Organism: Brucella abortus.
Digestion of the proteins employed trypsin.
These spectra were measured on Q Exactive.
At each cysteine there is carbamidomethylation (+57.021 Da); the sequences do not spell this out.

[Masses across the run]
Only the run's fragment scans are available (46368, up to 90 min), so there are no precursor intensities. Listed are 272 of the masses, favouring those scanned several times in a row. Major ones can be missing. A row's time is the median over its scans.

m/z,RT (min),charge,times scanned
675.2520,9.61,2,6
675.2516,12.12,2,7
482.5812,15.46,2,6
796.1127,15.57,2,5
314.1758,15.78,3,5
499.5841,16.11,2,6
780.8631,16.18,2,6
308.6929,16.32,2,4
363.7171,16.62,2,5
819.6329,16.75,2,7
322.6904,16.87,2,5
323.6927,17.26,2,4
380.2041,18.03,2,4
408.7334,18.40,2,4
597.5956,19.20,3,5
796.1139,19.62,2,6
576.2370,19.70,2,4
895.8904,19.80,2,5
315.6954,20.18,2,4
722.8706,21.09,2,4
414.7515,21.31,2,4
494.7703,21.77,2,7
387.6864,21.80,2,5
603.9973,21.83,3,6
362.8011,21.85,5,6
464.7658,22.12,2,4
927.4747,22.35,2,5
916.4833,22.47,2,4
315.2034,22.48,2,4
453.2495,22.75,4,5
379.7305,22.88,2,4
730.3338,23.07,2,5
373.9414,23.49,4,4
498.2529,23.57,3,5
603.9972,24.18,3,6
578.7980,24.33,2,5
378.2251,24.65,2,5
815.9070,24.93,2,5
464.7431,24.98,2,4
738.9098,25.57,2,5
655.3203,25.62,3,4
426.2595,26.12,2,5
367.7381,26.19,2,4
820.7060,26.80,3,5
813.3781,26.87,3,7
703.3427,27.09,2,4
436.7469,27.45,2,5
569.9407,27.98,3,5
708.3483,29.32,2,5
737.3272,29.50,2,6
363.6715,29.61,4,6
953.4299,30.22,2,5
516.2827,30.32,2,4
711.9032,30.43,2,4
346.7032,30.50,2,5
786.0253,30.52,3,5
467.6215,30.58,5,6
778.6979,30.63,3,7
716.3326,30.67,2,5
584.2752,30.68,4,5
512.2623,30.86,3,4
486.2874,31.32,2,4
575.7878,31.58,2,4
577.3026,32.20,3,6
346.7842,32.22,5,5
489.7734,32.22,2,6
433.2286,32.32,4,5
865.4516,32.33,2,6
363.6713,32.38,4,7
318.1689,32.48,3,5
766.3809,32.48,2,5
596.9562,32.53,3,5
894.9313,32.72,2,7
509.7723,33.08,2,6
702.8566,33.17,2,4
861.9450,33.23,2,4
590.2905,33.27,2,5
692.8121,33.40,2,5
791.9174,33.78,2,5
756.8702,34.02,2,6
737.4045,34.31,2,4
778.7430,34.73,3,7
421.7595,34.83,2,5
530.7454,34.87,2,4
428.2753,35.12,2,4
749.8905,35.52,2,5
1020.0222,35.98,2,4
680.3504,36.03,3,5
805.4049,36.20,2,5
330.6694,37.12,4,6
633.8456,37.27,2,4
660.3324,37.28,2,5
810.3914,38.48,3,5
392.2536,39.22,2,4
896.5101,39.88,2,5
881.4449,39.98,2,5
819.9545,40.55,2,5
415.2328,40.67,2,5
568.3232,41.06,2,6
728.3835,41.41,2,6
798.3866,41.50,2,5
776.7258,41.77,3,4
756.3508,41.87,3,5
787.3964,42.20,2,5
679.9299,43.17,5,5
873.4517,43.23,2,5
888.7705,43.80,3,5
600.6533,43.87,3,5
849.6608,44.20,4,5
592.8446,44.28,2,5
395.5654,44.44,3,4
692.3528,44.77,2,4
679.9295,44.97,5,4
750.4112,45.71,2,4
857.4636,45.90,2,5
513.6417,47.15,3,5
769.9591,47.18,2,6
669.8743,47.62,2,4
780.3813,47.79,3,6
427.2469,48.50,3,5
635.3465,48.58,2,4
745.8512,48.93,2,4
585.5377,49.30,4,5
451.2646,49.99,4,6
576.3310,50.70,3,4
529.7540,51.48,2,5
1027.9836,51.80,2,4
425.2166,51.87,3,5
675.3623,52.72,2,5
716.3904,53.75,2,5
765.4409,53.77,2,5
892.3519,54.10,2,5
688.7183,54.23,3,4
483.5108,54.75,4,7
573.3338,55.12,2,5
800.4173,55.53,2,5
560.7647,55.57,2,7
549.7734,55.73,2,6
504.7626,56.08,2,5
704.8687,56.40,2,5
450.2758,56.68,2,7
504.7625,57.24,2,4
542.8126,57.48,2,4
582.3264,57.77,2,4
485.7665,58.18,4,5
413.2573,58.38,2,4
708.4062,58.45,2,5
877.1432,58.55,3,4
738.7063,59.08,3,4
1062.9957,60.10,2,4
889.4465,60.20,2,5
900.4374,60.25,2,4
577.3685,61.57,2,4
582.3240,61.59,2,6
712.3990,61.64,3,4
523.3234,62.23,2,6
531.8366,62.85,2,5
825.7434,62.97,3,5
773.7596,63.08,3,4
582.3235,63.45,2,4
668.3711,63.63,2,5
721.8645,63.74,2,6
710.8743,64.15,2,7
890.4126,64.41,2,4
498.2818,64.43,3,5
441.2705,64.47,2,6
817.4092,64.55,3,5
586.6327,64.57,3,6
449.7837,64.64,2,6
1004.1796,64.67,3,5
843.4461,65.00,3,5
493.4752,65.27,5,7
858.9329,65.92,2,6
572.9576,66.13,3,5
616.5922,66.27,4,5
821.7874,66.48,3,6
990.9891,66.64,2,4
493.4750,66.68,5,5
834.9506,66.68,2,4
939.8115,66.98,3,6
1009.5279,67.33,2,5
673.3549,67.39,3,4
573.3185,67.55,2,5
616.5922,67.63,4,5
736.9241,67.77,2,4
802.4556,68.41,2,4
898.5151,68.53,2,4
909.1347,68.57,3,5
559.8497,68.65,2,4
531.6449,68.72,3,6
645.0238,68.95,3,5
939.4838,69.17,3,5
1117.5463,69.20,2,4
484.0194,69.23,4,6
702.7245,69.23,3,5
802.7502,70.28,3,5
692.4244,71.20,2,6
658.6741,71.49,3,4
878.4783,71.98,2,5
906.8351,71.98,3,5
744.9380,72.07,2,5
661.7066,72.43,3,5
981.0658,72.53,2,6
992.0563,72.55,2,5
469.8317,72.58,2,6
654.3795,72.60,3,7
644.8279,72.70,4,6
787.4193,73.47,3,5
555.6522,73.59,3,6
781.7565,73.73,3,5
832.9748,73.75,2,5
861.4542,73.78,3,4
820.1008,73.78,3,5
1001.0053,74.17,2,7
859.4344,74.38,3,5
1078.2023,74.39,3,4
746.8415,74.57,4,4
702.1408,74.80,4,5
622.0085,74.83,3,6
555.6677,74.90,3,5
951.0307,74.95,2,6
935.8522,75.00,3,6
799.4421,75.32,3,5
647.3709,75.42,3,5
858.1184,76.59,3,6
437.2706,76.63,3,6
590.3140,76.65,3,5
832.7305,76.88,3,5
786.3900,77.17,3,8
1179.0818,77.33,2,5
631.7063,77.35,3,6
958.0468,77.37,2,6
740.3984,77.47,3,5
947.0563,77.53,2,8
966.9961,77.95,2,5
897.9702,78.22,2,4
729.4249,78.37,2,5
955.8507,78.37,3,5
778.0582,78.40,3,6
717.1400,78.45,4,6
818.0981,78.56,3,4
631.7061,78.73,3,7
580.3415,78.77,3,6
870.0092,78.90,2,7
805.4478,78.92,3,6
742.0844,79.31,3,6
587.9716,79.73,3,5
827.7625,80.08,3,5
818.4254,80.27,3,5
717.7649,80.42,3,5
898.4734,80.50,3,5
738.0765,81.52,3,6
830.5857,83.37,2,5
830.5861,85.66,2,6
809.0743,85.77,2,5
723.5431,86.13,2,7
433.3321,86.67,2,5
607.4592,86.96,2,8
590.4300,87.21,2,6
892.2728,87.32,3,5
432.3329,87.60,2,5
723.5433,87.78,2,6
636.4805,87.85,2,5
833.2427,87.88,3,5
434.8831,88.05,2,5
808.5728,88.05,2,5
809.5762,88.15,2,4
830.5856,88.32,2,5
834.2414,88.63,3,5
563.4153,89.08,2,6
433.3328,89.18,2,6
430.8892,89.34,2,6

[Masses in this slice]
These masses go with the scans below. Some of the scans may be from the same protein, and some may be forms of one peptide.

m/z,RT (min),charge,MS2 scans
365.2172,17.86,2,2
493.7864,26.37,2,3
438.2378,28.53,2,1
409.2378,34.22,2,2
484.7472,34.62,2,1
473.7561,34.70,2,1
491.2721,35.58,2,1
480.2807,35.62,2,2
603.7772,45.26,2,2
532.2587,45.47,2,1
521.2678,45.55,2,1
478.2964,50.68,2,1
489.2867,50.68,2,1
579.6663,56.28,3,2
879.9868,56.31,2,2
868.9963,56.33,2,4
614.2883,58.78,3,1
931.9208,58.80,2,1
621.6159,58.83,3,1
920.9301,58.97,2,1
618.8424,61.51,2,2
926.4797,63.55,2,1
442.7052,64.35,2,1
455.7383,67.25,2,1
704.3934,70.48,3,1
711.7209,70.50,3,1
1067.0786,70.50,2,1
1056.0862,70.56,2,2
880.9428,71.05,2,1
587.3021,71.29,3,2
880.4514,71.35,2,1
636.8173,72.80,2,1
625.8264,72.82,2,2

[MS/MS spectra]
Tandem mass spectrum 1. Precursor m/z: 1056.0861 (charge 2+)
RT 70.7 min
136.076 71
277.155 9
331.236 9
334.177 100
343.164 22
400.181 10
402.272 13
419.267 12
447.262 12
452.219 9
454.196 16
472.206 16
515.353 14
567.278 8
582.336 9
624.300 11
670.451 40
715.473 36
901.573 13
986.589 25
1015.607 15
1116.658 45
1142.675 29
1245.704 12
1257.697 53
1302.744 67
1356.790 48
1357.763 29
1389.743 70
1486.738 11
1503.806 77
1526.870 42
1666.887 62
Possible identities: {"ELNDLGLVDGVTTNPSLILK": 0.90}
Marked peaks: 400.181 (int(NDLG)); 454.196 (b4-H2O); 472.206 (b4); 567.278 (b5-H2O); 624.300 (b6-H2O); 670.451 (y6); 986.589 (y9); 1142.675 (y11); 1257.697 (y12); 1356.790 (y13); 1526.870 (y15)
Likely co-fragmented peptide: LGYLYNSGETNSVSLLAALK/2 at m/z 1057.07, with 331.236 (y3); 334.177 (b3); 402.272 (y4); 447.262 (b4); 515.353 (y5); 715.473 (y7); 901.573 (y9); 1116.658 (y11); 1245.704 (y12); 1503.806 (y15)

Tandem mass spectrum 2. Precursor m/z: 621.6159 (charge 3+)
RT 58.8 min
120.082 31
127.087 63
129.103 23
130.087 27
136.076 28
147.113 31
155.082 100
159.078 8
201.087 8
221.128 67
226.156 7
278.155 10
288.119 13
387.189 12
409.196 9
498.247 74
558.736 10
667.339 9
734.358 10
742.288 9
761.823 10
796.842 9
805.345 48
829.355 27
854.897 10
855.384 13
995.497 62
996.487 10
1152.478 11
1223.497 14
Possible identities: {"GPVSAEVAATEYEQMMK with a sodium ion in place of a proton (+21.982 Da) (unlocalised)": 0.90}
Marked peaks: 127.087 (a2); 129.103 (y1-H2O); 130.087 (y1-NH3); 136.076 (imm(Y)); 147.113 (y1); 155.082 (b2); 159.078 (int(SA)); 201.087 (int(AE)); 226.156 (a3); 278.155 (y2); 288.119 (int(SAE)); 387.189 (int(VSAE)); 409.196 (y3); 761.823 (y13++); 796.842 (y14-NH3++); 805.345 (y14++); 829.355 (y6); 854.897 (y15++); 1152.478 (y9); 1223.497 (y10)

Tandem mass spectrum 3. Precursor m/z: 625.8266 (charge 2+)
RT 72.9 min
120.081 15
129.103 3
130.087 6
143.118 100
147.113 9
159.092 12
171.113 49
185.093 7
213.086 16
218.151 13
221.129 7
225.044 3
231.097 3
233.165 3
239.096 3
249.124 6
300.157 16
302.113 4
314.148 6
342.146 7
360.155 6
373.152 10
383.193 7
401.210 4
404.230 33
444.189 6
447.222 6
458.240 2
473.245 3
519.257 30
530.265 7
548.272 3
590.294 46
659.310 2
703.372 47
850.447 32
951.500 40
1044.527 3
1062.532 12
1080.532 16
Possible identities: {"GLETFLADWAK": 0.99}
Marked peaks: 120.081 (imm(F)); 129.103 (y1-H2O); 130.087 (y1-NH3); 143.118 (a2); 147.113 (y1); 159.092 (imm(W)); 171.113 (b2); 213.086 (int(ET-H2O)); 218.151 (y2); 221.129 (int(TF-CO)); 231.097 (int(ET)); 249.124 (int(TF)); 300.157 (b3); 302.113 (int(DW)); 373.152 (int(ADW)); 383.193 (b4-H2O); 404.230 (y3); 444.189 (int(ADWA)); 447.222 (int(FLAD)); 519.257 (y4); 530.265 (b5-H2O); 548.272 (b5); 590.294 (y5); 703.372 (y6); 850.447 (y7); 951.500 (y8); 1062.532 (y9-H2O); 1080.532 (y9)

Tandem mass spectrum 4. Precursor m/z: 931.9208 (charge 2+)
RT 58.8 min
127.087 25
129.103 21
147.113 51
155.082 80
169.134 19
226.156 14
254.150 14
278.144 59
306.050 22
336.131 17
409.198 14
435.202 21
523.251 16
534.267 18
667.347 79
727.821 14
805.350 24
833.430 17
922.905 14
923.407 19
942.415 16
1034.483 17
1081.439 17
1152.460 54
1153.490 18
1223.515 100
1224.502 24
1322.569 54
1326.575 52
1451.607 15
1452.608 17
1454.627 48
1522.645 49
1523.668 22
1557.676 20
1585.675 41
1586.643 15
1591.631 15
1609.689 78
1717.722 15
Same neutral mass as scan 2, in a different charge state and at about the same time. The peaks in common include scan 2's b2, y1, y3, y9, y10 and y14++.
Possible identities: {"GPVSAEVAATEYEQMMK and a sodium ion in place of a proton (+21.982 Da), position not fixed by the fragments": 0.90}
Marked peaks: 127.087 (a2); 129.103 (y1-H2O); 147.113 (y1); 155.082 (b2); 226.156 (a3); 254.150 (b3); 409.198 (y3); 523.251 (b6-H2O); 805.350 (y14++); 922.905 (parent-H2O++); 923.407 (parent-NH3++); 1034.483 (b11); 1081.439 (y8); 1152.460 (y9); 1223.515 (y10); 1322.569 (y11); 1326.575 (b13); 1451.607 (y12); 1452.608 (y12 13C); 1454.627 (b14); 1522.645 (y13); 1557.676 (a15); 1585.675 (b15); 1609.689 (y14)

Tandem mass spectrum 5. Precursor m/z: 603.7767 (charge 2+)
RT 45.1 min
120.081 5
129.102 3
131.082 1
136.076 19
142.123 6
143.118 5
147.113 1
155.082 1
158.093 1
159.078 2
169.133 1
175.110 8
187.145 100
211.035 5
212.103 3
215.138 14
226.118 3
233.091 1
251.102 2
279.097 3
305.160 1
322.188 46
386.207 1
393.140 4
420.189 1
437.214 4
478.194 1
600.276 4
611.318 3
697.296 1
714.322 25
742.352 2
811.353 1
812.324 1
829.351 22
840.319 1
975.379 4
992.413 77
Possible identities: {"TIYDNYDFR": 0.99}
Marked peaks: 120.081 (imm(F)); 136.076 (imm(Y)); 158.093 (y1-NH3); 187.145 (a2); 215.138 (b2); 251.102 (int(YD-CO)); 279.097 (int(YD)); 305.160 (y2-NH3); 322.188 (y2); 393.140 (int(YDN)); 420.189 (y3-NH3); 437.214 (y3); 600.276 (y4); 697.296 (y5-NH3); 714.322 (y5); 812.324 (y6-NH3); 829.351 (y6); 975.379 (y7-NH3); 992.413 (y7)

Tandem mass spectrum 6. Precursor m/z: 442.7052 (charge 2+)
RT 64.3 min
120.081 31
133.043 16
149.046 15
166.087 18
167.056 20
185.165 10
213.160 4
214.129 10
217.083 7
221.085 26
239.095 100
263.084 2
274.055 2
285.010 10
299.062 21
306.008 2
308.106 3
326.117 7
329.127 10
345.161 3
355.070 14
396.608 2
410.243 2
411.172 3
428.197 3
Possible identities: {"VNMTLCF": 0.25, "something unlisted": 0.75}
Marked peaks: 120.081 (imm(F)); 133.043 (imm(C(cam))); 166.087 (y1); 308.106 (y2-H2O); 326.117 (y2); 345.161 (b3); 428.197 (b4-H2O)

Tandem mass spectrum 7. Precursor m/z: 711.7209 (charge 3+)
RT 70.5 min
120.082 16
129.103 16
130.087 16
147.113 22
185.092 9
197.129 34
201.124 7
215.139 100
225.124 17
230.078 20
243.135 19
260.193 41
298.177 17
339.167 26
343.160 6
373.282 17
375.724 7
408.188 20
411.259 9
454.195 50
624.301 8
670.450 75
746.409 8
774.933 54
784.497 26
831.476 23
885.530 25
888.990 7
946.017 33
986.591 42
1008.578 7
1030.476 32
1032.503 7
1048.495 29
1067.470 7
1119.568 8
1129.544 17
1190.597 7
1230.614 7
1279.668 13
Possible identities: {"ELNDLGLVDGVTTNPSLILK with a sodium ion in place of a proton (+21.982 Da) (unlocalised)": 0.90}
Marked peaks: 129.103 (y1-H2O); 130.087 (y1-NH3); 147.113 (y1); 185.092 (int(PS)); 201.124 (int(VT)); 215.139 (a2); 225.124 (b2-H2O); 230.078 (int(ND)); 243.135 (b2); 298.177 (int(PSL)); 339.167 (b3-H2O); 343.160 (int(LND)); 373.282 (y3); 411.259 (int(PSLI)); 454.195 (b4-H2O); 624.301 (b6-H2O); 670.450 (y6); 774.933 (y15++); 784.497 (y7); 831.476 (y16++); 885.530 (y8); 888.990 (y17++); 946.017 (y18++); 986.591 (y9); 1030.476 (b10-H2O); 1048.495 (b10); 1129.544 (b11-H2O); 1230.614 (b12-H2O)

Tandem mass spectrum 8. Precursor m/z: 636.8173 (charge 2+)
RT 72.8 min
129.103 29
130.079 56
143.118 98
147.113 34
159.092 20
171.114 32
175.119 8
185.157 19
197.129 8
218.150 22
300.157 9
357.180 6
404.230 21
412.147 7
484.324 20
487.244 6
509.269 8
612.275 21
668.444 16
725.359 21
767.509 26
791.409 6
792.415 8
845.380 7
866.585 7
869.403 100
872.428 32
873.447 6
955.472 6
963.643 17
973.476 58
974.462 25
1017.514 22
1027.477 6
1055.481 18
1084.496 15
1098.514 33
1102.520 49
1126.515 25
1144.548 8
Compared with scan 3, the neutral mass is about 21.98 Da heavier. Recurring here: that scan's b2, b3, y1, y2 and y3. Shifted by that mass: scan 3's y5 to 612.275, y6 to 725.359, y7 to 872.428, y8 to 973.476, y9 to 1102.520.
Possible identities: {"GLETFLADWAK, carrying a sodium ion in place of a proton (+21.982 Da) at an undetermined site": 0.90}
Marked peaks: 129.103 (y1-H2O); 143.118 (a2); 147.113 (y1); 159.092 (imm(W)); 171.114 (b2); 218.150 (y2); 300.157 (b3); 404.230 (y3); 487.244 (y8++); 612.275 (y5); 725.359 (y6); 869.403 (b8); 872.428 (y7); 955.472 (y8-H2O); 973.476 (y8); 1055.481 (b9); 1102.520 (y9); 1126.515 (b10)

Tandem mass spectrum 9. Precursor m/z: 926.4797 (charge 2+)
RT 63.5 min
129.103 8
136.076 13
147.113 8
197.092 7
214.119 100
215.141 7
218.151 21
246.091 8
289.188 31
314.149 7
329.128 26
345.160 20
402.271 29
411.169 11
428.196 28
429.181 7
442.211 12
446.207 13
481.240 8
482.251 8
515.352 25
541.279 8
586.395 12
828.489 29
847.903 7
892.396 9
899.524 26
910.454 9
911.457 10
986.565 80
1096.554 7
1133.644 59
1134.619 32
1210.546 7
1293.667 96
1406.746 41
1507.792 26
Possible identities: {"VNMTLCFSANQALLAAK": 0.99}
Marked peaks: 129.103 (y1-H2O); 147.113 (y1); 197.092 (b2-NH3); 214.119 (b2); 215.141 (int(TL)); 218.151 (y2); 246.091 (int(NM)); 289.188 (y3); 314.149 (int(ANQ)); 345.160 (b3); 402.271 (y4); 428.196 (b4-H2O); 429.181 (b4-NH3); 446.207 (b4); 515.352 (y5); 541.279 (b5-H2O); 586.395 (y6); 828.489 (y8); 899.524 (y9); 986.565 (y10); 1133.644 (y11); 1293.667 (y12); 1406.746 (y13); 1507.792 (y14)

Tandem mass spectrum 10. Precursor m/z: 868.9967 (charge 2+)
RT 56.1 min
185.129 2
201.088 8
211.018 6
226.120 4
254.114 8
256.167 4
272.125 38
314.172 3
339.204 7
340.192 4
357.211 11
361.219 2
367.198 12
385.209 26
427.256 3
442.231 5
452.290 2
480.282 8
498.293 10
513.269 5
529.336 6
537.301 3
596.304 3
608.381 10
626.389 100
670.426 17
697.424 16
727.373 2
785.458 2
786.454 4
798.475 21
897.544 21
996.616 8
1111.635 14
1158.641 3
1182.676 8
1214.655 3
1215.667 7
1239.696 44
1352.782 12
Possible identities: {"EAALIGADVVTAPPATLK": 0.99}
Marked peaks: 185.129 (int(AL)); 201.088 (b2); 254.114 (b3-H2O); 256.167 (int(AAL)); 272.125 (b3); 314.172 (int(DVV)); 357.211 (a4); 367.198 (b4-H2O); 385.209 (b4); 480.282 (b5-H2O); 498.293 (b5); 529.336 (y5); 537.301 (b6-H2O); 608.381 (y6-H2O); 626.389 (y6); 697.424 (y7); 798.475 (y8); 897.544 (y9); 996.616 (y10); 1111.635 (y11); 1182.676 (y12); 1239.696 (y13); 1352.782 (y14)
Likely co-fragmented peptide: FTGSQGCVLDPIVSVR/2 at m/z 867.95, with 361.219 (y3); 670.426 (y6); 785.458 (y7); 1214.655 (y11)

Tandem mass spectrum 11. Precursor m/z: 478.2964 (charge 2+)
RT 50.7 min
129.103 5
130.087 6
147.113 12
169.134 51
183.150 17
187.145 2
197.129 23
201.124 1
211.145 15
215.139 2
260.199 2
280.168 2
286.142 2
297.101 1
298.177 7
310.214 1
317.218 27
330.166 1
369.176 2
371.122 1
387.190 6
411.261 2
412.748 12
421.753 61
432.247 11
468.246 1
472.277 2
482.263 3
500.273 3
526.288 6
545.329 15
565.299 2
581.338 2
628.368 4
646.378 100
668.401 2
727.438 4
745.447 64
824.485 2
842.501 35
Possible identities: {"LPVTLDGLK": 0.99}
Marked peaks: 129.103 (y1-H2O); 130.087 (y1-NH3); 147.113 (y1); 169.134 (int(PV-CO)); 183.150 (a2); 187.145 (int(TL-CO)); 197.129 (int(PV)); 201.124 (int(VT)); 211.145 (b2); 215.139 (int(TL)); 260.199 (y2); 280.168 (int(PVT-H2O)); 286.142 (int(LDG)); 298.177 (int(PVT)); 310.214 (b3); 317.218 (y3); 330.166 (int(TLD)); 387.190 (int(TLDG)); 411.261 (b4); 412.748 (y8-H2O++); 421.753 (y8++); 432.247 (y4); 526.288 (int(PVTLD)); 545.329 (y5); 628.368 (y6-H2O); 646.378 (y6); 727.438 (y7-H2O); 745.447 (y7); 824.485 (y8-H2O); 842.501 (y8)

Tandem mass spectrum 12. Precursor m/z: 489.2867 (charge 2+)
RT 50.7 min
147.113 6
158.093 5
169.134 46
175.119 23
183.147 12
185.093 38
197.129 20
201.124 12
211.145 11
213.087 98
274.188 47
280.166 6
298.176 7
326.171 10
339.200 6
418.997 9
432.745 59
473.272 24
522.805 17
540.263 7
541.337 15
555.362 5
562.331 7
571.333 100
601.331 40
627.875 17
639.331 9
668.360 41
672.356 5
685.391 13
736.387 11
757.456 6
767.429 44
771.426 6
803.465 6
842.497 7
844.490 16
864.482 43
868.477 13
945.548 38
Compared with scan 11, this peptide measures about 21.98 Da heavier. The peaks in common include that scan's b2 and y1. Moved by the same mass, divided by the ion's charge: that scan's y6 to 668.360, y7 to 767.429, y8 to 864.482, y8++ to 432.745.
Possible identities: {"LPVTLDGLK + a sodium ion in place of a proton (+21.982 Da) (site open)": 0.90}
Marked peaks: 147.113 (y1); 183.147 (a2); 211.145 (b2); 280.166 (int(PVT-H2O)); 298.176 (int(PVT)); 326.171 (y6-NH3++); 432.745 (y8++); 668.360 (y6); 767.429 (y7); 864.482 (y8)

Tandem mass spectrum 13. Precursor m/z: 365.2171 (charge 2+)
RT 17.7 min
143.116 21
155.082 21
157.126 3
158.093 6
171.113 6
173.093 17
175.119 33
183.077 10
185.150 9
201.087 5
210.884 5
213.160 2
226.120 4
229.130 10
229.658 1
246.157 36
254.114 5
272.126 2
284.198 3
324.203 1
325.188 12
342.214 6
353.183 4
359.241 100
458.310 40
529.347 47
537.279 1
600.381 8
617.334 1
Possible identities: {"EAAVIAR": 0.99}
Marked peaks: 158.093 (y1-NH3); 171.113 (int(AV)); 173.093 (a2); 175.119 (y1); 183.077 (b2-H2O); 201.087 (b2); 213.160 (int(VI)); 229.130 (y2-NH3); 229.658 (y4++); 246.157 (y2); 254.114 (b3-H2O); 272.126 (b3); 284.198 (int(AVI)); 342.214 (y3-NH3); 353.183 (b4-H2O); 359.241 (y3); 458.310 (y4); 529.347 (y5); 600.381 (y6)

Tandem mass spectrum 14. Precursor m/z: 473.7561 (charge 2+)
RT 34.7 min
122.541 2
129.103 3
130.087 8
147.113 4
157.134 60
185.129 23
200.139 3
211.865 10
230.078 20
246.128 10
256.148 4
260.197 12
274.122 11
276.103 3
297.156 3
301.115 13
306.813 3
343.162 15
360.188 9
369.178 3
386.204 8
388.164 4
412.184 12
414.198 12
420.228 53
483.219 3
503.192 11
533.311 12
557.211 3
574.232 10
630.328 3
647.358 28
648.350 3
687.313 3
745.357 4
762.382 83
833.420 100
Possible identities: {"IADNICIK": 0.99}
Marked peaks: 129.103 (y1-H2O); 130.087 (y1-NH3); 147.113 (y1); 157.134 (a2); 185.129 (b2); 230.078 (int(DN)); 246.128 (int(IC-CO)); 260.197 (y2); 274.122 (int(IC)); 301.115 (int(ADN)); 343.162 (int(DNI)); 386.204 (a4); 388.164 (int(NIC)); 414.198 (b4); 420.228 (y3); 503.192 (int(DNIC)); 533.311 (y4); 630.328 (y5-NH3); 647.358 (y5); 687.313 (b6); 745.357 (y6-NH3); 762.382 (y6); 833.420 (y7)

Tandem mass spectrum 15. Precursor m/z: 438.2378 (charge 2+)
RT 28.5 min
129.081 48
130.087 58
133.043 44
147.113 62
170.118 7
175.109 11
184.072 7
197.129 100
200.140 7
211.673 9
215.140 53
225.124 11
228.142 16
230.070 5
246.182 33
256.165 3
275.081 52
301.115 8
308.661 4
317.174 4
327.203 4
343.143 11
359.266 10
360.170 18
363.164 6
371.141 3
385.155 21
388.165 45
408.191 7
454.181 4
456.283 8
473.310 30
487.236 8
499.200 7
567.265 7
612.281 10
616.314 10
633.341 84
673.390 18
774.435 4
Possible identities: {"EICNIVK": 0.99}
Marked peaks: 130.087 (y1-NH3); 133.043 (imm(C(cam))); 147.113 (y1); 215.140 (a2); 225.124 (b2-H2O); 246.182 (y2); 275.081 (int(CN)); 308.661 (y5-NH3++); 317.174 (y5++); 327.203 (int(NIV)); 359.266 (y3); 385.155 (b3-H2O); 388.165 (int(ICN)); 456.283 (y4-NH3); 473.310 (y4); 487.236 (int(CNIV)); 499.200 (b4-H2O); 612.281 (b5-H2O); 616.314 (y5-NH3); 633.341 (y5)

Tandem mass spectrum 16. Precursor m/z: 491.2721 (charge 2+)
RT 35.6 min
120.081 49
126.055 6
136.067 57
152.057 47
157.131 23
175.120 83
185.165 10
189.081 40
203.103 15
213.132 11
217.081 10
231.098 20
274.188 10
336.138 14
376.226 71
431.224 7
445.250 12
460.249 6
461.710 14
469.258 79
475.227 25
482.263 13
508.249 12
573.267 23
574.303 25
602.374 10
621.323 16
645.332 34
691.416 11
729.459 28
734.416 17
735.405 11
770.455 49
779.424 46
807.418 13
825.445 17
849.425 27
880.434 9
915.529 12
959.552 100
Possible identities: {"TEILAASVR, carrying a sodium ion in place of a proton (+21.982 Da) at an undetermined site": 0.90}
Marked peaks: 175.120 (y1); 274.188 (y2); 482.263 (parent-H2O++); 621.323 (b6); 729.459 (y7); 779.424 (a8); 807.418 (b8)

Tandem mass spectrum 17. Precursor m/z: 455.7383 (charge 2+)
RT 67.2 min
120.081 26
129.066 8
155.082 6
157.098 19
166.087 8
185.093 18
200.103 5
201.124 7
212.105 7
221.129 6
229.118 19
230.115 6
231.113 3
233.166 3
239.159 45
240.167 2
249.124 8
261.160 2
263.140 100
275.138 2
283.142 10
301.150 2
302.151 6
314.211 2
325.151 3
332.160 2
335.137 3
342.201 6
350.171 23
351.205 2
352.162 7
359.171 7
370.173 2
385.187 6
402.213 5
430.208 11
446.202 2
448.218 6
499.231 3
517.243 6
Possible identities: {"AGATFISPF": 0.99}
Marked peaks: 120.081 (imm(F)); 129.066 (b2); 157.098 (int(SP-CO)); 166.087 (y1); 185.093 (int(SP)); 200.103 (b3); 201.124 (int(IS)); 212.105 (int(GAT-H2O)); 221.129 (int(TF-CO)); 230.115 (int(GAT)); 231.113 (int(TF-H2O)); 233.166 (int(FI-CO)); 249.124 (int(TF)); 261.160 (int(FI)); 263.140 (y2); 283.142 (b4-H2O); 301.150 (b4); 332.160 (y3-H2O); 350.171 (y3); 430.208 (b5-H2O); 448.218 (b5)

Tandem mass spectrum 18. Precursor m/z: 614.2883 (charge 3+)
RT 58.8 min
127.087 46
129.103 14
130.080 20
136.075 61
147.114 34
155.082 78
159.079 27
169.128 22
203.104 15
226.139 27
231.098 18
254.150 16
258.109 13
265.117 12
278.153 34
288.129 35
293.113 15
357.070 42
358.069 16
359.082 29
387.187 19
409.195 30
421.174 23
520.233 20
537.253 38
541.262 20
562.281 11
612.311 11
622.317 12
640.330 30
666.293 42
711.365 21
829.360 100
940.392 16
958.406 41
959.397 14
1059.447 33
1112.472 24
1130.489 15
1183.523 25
Against scan 2, the neutral mass is about 21.98 Da lighter. Shared peaks include scan 2's b2, y1, y2, y3 and y6. Moved by the same mass: scan 2's y9 to 1130.489.
Possible identities: {"GPVSAEVAATEYEQMMK": 0.99}
Marked peaks: 127.087 (a2); 129.103 (y1-H2O); 136.075 (imm(Y)); 147.114 (y1); 155.082 (b2); 159.079 (int(SA)); 203.104 (int(TE-CO)); 231.098 (int(TE)); 254.150 (b3); 258.109 (int(EQ)); 265.117 (int(EY-CO)); 278.153 (y2); 293.113 (int(EY)); 387.187 (int(VSAE)); 409.195 (y3); 421.174 (int(YEQ)); 520.233 (y4-NH3); 537.253 (y4); 541.262 (b6); 622.317 (b7-H2O); 640.330 (b7); 666.293 (y5); 711.365 (b8); 829.360 (y6); 940.392 (y7-H2O); 958.406 (y7); 1059.447 (y8); 1112.472 (y9-H2O); 1130.489 (y9); 1183.523 (y10-H2O)

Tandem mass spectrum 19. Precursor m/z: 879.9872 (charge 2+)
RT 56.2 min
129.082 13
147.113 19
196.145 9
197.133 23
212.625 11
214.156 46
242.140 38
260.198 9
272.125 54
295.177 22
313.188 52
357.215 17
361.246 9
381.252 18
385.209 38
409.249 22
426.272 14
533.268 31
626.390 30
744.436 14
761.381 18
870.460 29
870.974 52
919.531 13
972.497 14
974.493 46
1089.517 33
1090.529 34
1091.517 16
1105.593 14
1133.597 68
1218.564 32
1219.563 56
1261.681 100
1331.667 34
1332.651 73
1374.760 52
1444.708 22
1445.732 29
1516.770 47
Possible identities: {"EAALIGADVVTAPPATLK with a sodium ion in place of a proton (+21.982 Da) (unlocalised)": 0.40, "something unlisted": 0.60}
Marked peaks: 147.113 (y1); 260.198 (y2); 272.125 (b3); 357.215 (a4); 361.246 (y3); 385.209 (b4); 626.390 (y6); 870.974 (parent-H2O++); 1261.681 (y13); 1374.760 (y14)

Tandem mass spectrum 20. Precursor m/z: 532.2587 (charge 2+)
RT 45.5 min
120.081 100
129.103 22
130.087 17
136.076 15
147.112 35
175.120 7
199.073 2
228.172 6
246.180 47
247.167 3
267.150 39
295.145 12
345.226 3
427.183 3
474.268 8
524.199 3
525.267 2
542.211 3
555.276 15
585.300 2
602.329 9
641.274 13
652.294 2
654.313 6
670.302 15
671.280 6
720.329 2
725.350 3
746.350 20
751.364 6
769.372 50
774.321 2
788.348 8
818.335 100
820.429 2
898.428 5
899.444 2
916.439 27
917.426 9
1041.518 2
Possible identities: {"FFVDTADVK plus a sodium ion in place of a proton (+21.982 Da), site not determined": 0.90}
Marked peaks: 120.081 (imm(F)); 129.103 (y1-H2O); 130.087 (y1-NH3); 147.112 (y1); 228.172 (y2-H2O); 246.180 (y2); 267.150 (a2); 295.145 (b2); 555.276 (y5); 652.294 (y6-H2O); 670.302 (y6); 751.364 (y7-H2O); 769.372 (y7); 818.335 (b7); 898.428 (y8-H2O); 916.439 (y8)

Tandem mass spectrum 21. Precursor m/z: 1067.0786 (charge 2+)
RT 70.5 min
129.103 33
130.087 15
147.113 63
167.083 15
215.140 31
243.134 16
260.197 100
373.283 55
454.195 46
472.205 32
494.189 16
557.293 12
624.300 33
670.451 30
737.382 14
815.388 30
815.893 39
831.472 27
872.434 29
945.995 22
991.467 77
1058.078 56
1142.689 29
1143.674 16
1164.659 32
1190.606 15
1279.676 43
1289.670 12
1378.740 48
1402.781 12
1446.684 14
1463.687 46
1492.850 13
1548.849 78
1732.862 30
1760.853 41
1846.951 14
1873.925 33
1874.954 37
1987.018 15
The same neutral mass as scan 7, in a different charge state and at about the same time. The peaks in common include that scan's b2, y1, y3, y6 and y16++.
Possible identities: {"ELNDLGLVDGVTTNPSLILK + a sodium ion in place of a proton (+21.982 Da) (site open)": 0.90}
Marked peaks: 129.103 (y1-H2O); 130.087 (y1-NH3); 147.113 (y1); 215.140 (a2); 243.134 (b2); 260.197 (y2); 373.283 (y3); 454.195 (b4-H2O); 472.205 (b4); 624.300 (b6-H2O); 670.451 (y6); 737.382 (b7-H2O); 831.472 (y16++); 945.995 (y18++); 991.467 (b9); 1058.078 (parent-H2O++); 1142.689 (y11); 1279.676 (y12); 1378.740 (y13); 1446.684 (b14-NH3); 1463.687 (b14); 1548.849 (y15); 1732.862 (a17); 1760.853 (b17); 1873.925 (b18); 1987.018 (b19)

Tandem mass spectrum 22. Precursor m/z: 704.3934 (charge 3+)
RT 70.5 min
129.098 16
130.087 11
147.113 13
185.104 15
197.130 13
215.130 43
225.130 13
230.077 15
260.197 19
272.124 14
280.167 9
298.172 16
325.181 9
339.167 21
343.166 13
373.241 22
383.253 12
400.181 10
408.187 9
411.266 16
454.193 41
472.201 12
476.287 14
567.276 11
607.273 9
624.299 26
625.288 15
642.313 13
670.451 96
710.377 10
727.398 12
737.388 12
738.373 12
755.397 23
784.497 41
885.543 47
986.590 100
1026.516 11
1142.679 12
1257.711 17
The same neutral mass as scan 1, in a different charge state and at about the same time. The peaks in common include scan 1's b4, y6, y9, y11 and y12.
Possible identities: {"ELNDLGLVDGVTTNPSLILK": 0.99}
Marked peaks: 130.087 (y1-NH3); 147.113 (y1); 230.077 (int(ND)); 260.197 (y2); 272.124 (int(VDG)); 339.167 (b3-H2O); 400.181 (int(NDLG)); 454.193 (b4-H2O); 472.201 (b4); 567.276 (b5-H2O); 624.299 (b6-H2O); 625.288 (b6-NH3); 642.313 (b6); 670.451 (y6); 727.398 (a7); 737.388 (b7-H2O); 738.373 (b7-NH3); 755.397 (b7); 784.497 (y7); 885.543 (y8); 986.590 (y9); 1026.516 (b10); 1142.679 (y11); 1257.711 (y12)

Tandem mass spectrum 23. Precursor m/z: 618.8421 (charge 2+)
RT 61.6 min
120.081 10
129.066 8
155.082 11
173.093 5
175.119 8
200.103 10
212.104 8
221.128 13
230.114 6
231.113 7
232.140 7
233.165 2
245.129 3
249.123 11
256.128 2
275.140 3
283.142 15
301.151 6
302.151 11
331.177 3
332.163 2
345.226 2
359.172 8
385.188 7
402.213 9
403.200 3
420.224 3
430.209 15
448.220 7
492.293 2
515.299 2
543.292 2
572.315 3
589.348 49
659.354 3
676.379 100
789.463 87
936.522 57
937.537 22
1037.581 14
Against scan 17, this peptide measures about 326.21 Da heavier. Recurring here: that scan's b2, b3, b4 and b5. Shifted by that mass: scan 17's y1 to 492.293 (y4 here), y2 to 589.348 (y5 here), y3 to 676.379 (y6 here).
Possible identities: {"AGATFISPFIGR": 0.99}
Marked peaks: 120.081 (imm(F)); 129.066 (b2); 155.082 (int(AT-H2O)); 173.093 (int(AT)); 175.119 (y1); 200.103 (b3); 212.104 (int(GAT-H2O)); 221.128 (int(TF-CO)); 230.114 (int(GAT)); 231.113 (int(TF-H2O)); 232.140 (y2); 245.129 (int(PF)); 249.123 (int(TF)); 283.142 (b4-H2O); 301.151 (b4); 332.163 (int(SPF)); 345.226 (y3); 420.224 (a5); 430.209 (b5-H2O); 448.220 (b5); 492.293 (y4); 543.292 (b6-H2O); 572.315 (y5-NH3); 589.348 (y5); 659.354 (y6-NH3); 676.379 (y6); 789.463 (y7); 1037.581 (y9)

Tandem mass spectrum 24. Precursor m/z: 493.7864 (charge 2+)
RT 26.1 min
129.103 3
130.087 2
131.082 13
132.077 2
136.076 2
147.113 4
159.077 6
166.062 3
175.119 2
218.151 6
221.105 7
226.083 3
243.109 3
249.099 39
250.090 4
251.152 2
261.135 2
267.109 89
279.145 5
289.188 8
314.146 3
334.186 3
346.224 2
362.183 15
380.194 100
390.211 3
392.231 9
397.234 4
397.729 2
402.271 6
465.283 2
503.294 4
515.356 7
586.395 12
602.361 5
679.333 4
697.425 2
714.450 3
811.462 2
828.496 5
Against scan 9, this peptide measures about 865.39 Da lighter. The peaks in common include scan 9's y1, y2, y3, y4, y5, y6 and y8.
Possible identities: {"SANQALLAAK": 0.99}
Marked peaks: 129.103 (y1-H2O); 130.087 (y1-NH3); 131.082 (a2); 147.113 (y1); 159.077 (b2); 218.151 (y2); 289.188 (y3); 402.271 (y4); 515.356 (y5); 586.395 (y6); 697.425 (y7-NH3); 714.450 (y7); 811.462 (y8-NH3); 828.496 (y8)

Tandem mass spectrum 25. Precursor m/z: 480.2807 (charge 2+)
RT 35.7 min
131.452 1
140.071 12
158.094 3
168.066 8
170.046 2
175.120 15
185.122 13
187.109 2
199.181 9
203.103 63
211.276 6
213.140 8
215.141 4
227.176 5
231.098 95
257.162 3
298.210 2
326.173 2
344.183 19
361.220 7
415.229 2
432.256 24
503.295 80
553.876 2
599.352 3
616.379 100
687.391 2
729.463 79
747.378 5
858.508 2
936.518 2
Possible identities: {"TEILAASVR": 0.99}
Marked peaks: 158.094 (y1-NH3); 175.120 (y1); 187.109 (int(SV)); 199.181 (int(IL-CO)); 203.103 (a2); 227.176 (int(IL)); 231.098 (b2); 257.162 (y2-NH3); 326.173 (b3-H2O); 344.183 (b3); 361.220 (y3); 415.229 (y4-NH3); 432.256 (y4); 503.295 (y5); 616.379 (y6); 729.463 (y7); 858.508 (y8)

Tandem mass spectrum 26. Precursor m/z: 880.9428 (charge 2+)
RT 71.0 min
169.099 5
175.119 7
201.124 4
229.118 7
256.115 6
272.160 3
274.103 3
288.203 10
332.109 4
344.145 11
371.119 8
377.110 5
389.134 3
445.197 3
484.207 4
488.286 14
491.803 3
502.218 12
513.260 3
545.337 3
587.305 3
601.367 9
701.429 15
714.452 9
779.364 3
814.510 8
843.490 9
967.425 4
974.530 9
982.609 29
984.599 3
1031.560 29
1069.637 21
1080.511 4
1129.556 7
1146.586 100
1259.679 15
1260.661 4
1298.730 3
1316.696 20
Possible identities: {"LDDTGIN(deam)GMELIAEIR": 0.99}
Marked peaks: 175.119 (y1); 201.124 (a2); 229.118 (b2); 272.160 (int(TGI)); 274.103 (int(DTG)); 288.203 (y2); 332.109 (int(DDT)); 344.145 (b3); 389.134 (int(DDTG)); 445.197 (b4); 484.207 (b5-H2O); 488.286 (y4); 502.218 (b5); 601.367 (y5); 714.452 (y6); 843.490 (y7); 974.530 (y8); 1031.560 (y9); 1129.556 (y10-NH3); 1146.586 (y10); 1259.679 (y11); 1316.696 (y12)

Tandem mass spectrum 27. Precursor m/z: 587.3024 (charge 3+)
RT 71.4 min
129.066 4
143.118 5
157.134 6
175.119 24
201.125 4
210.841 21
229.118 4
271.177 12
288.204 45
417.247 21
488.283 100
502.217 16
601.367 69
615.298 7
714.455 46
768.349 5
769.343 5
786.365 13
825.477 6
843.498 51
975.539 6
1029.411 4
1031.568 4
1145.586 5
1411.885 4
Compared with scan 26, the neutral mass is about 0.99 Da lighter. Recurring here: that scan's b5, y1, y2, y4, y5, y6, y7 and y9. Shifted by that mass: that scan's y10 to 1145.586.
Possible identities: {"LDDTGINGMELIAEIR": 0.99}
Marked peaks: 175.119 (y1); 201.125 (a2); 229.118 (b2); 271.177 (y2-NH3); 288.204 (y2); 417.247 (y3); 488.283 (y4); 502.217 (b5); 601.367 (y5); 615.298 (b6); 714.455 (y6); 768.349 (b8-H2O); 769.343 (b8-NH3); 786.365 (b8); 825.477 (y7-H2O); 843.498 (y7); 1029.411 (b10-NH3); 1031.568 (y9); 1145.586 (y10)

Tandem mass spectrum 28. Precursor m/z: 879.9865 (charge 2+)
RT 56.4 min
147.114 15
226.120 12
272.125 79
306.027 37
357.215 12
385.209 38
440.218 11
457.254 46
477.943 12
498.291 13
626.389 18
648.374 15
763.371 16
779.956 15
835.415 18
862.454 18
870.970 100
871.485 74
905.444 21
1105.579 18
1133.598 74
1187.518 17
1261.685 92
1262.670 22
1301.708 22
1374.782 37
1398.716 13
Possible identities: {"EAALIGADVVTAPPATLK plus a sodium ion in place of a proton (+21.982 Da), site not determined": 0.40, "something unlisted": 0.60}
Marked peaks: 147.114 (y1); 272.125 (b3); 357.215 (a4); 385.209 (b4); 498.291 (b5); 626.389 (y6); 763.371 (b8); 779.956 (y16++); 870.970 (parent-H2O++); 871.485 (parent-NH3++); 1133.598 (b12); 1261.685 (y13); 1374.782 (y14); 1398.716 (b15)

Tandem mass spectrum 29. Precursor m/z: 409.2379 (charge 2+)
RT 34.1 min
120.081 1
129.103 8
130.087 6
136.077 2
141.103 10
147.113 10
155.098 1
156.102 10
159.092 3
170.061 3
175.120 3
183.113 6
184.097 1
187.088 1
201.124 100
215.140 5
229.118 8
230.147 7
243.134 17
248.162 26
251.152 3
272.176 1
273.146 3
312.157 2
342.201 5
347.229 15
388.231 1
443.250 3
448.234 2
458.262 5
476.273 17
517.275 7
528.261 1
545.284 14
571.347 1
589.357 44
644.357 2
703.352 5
Possible identities: {"DIIEVTK": 0.99}
Marked peaks: 129.103 (y1-H2O); 130.087 (y1-NH3); 147.113 (y1); 201.124 (a2); 215.140 (int(IE-CO)); 229.118 (b2); 230.147 (y2-H2O); 243.134 (int(IE)); 248.162 (y2); 342.201 (b3); 347.229 (y3); 443.250 (int(IEVT)); 458.262 (y4-H2O); 476.273 (y4); 571.347 (y5-H2O); 589.357 (y5)

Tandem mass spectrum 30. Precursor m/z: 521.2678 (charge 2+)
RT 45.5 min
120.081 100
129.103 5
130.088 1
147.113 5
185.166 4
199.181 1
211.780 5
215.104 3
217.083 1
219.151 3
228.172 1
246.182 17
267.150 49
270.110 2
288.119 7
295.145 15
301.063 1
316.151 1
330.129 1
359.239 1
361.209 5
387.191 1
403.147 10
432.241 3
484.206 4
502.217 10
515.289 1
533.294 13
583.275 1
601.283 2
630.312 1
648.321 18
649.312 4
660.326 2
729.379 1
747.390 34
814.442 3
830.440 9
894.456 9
Compared with scan 20, the neutral mass is about 21.98 Da lighter. Recurring here: scan 20's b2, y1 and y2. Shifted by that mass: scan 20's y5 to 533.294, y6 to 648.321, y7 to 747.390, y8 to 894.456.
Possible identities: {"FFVDTADVK": 0.99}
Marked peaks: 120.081 (imm(F)); 129.103 (y1-H2O); 130.088 (y1-NH3); 147.113 (y1); 215.104 (int(VD)); 217.083 (int(DT)); 228.172 (y2-H2O); 246.182 (y2); 267.150 (y5++); 270.110 (int(DTA-H2O)); 288.119 (int(DTA)); 295.145 (b2); 316.151 (y6-NH3++); 361.209 (y3); 387.191 (int(VDTA)); 403.147 (int(DTAD)); 432.241 (y4); 515.289 (y5-H2O); 533.294 (y5); 630.312 (y6-H2O); 648.321 (y6); 729.379 (y7-H2O); 747.390 (y7); 894.456 (y8)

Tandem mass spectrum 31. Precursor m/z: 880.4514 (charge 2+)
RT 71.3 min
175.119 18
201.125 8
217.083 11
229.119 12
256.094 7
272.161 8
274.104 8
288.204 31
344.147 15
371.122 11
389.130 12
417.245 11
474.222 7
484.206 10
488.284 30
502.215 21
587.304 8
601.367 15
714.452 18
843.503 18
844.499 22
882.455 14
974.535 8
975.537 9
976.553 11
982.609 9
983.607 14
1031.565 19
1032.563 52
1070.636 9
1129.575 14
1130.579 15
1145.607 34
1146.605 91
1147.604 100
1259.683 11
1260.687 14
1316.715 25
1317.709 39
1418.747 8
The same neutral mass as scan 27, at another charge and at about the same time. The peaks in common include scan 27's y2, y3, y4, y5, y6, y7, y9 and y10.
Possible identities: {"LDDTGINGMELIAEIR": 0.99}
Marked peaks: 175.119 (y1); 201.125 (a2); 229.119 (b2); 256.094 (int(DTG-H2O)); 272.161 (int(TGI)); 274.104 (int(DTG)); 288.204 (y2); 344.147 (b3); 389.130 (int(DDTG)); 417.245 (y3); 474.222 (a5); 484.206 (b5-H2O); 488.284 (y4); 502.215 (b5); 601.367 (y5); 714.452 (y6); 843.503 (y7); 974.535 (y8); 975.537 (y8 13C); 1031.565 (y9); 1145.607 (y10)

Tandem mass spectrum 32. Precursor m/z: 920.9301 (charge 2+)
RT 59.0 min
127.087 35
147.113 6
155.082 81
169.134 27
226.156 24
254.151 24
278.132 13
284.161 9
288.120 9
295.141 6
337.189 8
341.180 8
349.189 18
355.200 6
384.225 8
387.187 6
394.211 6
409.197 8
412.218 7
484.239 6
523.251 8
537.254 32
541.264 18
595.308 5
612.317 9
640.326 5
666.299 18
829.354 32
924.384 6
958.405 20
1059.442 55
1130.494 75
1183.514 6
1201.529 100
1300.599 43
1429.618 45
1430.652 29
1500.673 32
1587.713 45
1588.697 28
The same neutral mass as scan 18, at another charge and at about the same time. The peaks in common include scan 18's y1, y3, y4, y5, y6, y7, y8 and y9.
Possible identities: {"GPVSAEVAATEYEQMMK": 0.99}
Marked peaks: 127.087 (a2); 147.113 (y1); 155.082 (b2); 226.156 (a3); 254.151 (b3); 284.161 (int(PVS)); 288.120 (int(SAE)); 341.180 (b4); 355.200 (int(PVSA)); 384.225 (a5); 387.187 (int(VSAE)); 394.211 (b5-H2O); 409.197 (y3); 412.218 (b5); 484.239 (int(PVSAE)); 523.251 (b6-H2O); 537.254 (y4); 541.264 (b6); 640.326 (b7); 666.299 (y5); 829.354 (y6); 958.405 (y7); 1059.442 (y8); 1130.494 (y9); 1183.514 (y10-H2O); 1201.529 (y10); 1300.599 (y11); 1429.618 (y12); 1500.673 (y13); 1587.713 (y14)

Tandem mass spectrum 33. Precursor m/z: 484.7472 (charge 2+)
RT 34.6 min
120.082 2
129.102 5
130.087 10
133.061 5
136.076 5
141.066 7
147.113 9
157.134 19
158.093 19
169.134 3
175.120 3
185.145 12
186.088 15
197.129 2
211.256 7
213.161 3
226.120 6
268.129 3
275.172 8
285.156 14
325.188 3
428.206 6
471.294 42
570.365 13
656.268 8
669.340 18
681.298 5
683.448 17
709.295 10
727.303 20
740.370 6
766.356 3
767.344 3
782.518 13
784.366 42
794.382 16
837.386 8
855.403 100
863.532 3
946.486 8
Against scan 14, this peptide measures about 21.98 Da heavier. Recurring here: that scan's y1. Shifted by that mass: that scan's b6 to 709.295, y6 to 784.366, y7 to 855.403.
Possible identities: {"IADNICIK plus a sodium ion in place of a proton (+21.982 Da), site not determined": 0.90}
Marked peaks: 129.102 (y1-H2O); 130.087 (y1-NH3); 147.113 (y1); 157.134 (a2); 428.206 (y7++); 681.298 (a6); 709.295 (b6); 766.356 (y6-H2O); 767.344 (y6-NH3); 784.366 (y6); 837.386 (y7-H2O); 855.403 (y7)

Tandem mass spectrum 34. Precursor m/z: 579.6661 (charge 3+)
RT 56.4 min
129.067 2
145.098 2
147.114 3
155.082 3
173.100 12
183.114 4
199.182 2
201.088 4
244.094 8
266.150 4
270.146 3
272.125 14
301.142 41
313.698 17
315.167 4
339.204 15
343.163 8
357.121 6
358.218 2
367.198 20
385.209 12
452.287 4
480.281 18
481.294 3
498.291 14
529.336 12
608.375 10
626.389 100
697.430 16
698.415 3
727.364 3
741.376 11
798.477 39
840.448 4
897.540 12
Same neutral mass as scan 10, at another charge and at about the same time. The peaks in common include scan 10's b3, b4, b5, y5, y6, y7, y8 and y9.
Possible identities: {"EAALIGADVVTAPPATLK": 0.99}
Marked peaks: 129.067 (int(GA)); 147.114 (y1); 201.088 (b2); 244.094 (int(GAD)); 266.150 (int(APP)); 270.146 (int(TAP)); 272.125 (b3); 313.698 (y6++); 343.163 (int(GADV)); 367.198 (b4-H2O); 385.209 (b4); 480.281 (b5-H2O); 498.291 (b5); 529.336 (y5); 608.375 (y6-H2O); 626.389 (y6); 697.430 (y7); 741.376 (b8); 798.477 (y8); 840.448 (b9); 897.540 (y9)

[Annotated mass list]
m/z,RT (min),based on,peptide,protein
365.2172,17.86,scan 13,EAAVIAR,tal
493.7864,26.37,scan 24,SANQALLAAK,tal
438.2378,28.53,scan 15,EICNIVK,tal
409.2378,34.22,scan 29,DIIEVTK,tal
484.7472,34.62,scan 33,IADNICIK + a sodium ion in place of a proton (+21.982 Da) (site open),tal
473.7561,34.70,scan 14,IADNICIK,tal
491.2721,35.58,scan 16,"TEILAASVR plus a sodium ion in place of a proton (+21.982 Da), site not determined",tal
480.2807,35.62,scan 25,TEILAASVR,tal
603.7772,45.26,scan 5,TIYDNYDFR,tal
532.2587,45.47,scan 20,FFVDTADVK with a sodium ion in place of a proton (+21.982 Da) (unlocalised),tal
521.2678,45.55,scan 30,FFVDTADVK,tal
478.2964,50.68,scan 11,LPVTLDGLK,tal
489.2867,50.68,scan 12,LPVTLDGLK with a sodium ion in place of a proton (+21.982 Da) (unlocalised),tal
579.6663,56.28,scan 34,EAALIGADVVTAPPATLK,tal
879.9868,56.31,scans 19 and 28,"EAALIGADVVTAPPATLK plus a sodium ion in place of a proton (+21.982 Da), site not determined (only a guess)","tal, if the peptide is right"
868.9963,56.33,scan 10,EAALIGADVVTAPPATLK,tal
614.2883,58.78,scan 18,GPVSAEVAATEYEQMMK,tal
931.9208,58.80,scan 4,GPVSAEVAATEYEQMMK with a sodium ion in place of a proton (+21.982 Da) (unlocalised),tal
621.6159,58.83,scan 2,"GPVSAEVAATEYEQMMK and a sodium ion in place of a proton (+21.982 Da), position not fixed by the fragments",tal
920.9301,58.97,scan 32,GPVSAEVAATEYEQMMK,tal
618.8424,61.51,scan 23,AGATFISPFIGR,tal
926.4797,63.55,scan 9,VNMTLCFSANQALLAAK,tal
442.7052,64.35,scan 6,VNMTLCF (only a guess),"tal, if the peptide is right"
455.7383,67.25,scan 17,AGATFISPF,tal
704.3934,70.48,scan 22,ELNDLGLVDGVTTNPSLILK,tal
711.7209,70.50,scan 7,"ELNDLGLVDGVTTNPSLILK and a sodium ion in place of a proton (+21.982 Da), position not fixed by the fragments",tal
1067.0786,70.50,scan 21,"ELNDLGLVDGVTTNPSLILK and a sodium ion in place of a proton (+21.982 Da), position not fixed by the fragments",tal
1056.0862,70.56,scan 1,ELNDLGLVDGVTTNPSLILK,tal
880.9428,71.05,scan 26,LDDTGIN(deam)GMELIAEIR,tal
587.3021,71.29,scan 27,LDDTGINGMELIAEIR,tal
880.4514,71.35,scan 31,LDDTGINGMELIAEIR,tal
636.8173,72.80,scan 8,GLETFLADWAK with a sodium ion in place of a proton (+21.982 Da); the site is not settled,tal
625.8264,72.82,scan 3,GLETFLADWAK,tal

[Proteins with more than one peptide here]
- Scans 1, 2, 3, 4, 5, 7, 8, 9, 10, 11, 12, 13, 14, 15, 16, 17, 18, 20, 21, 22, 23, 24, 25, 26, 27, 29, 30, 31, 32, 33 and 34: 17 peptides of Probable transaldolase (tal, Q57B82). These scans cover residues 3-11, 15-34, 38-92, 104-166, 173-190 and 201-211 of its 217 residues. Scans 6, 19 and 28 may belong here too.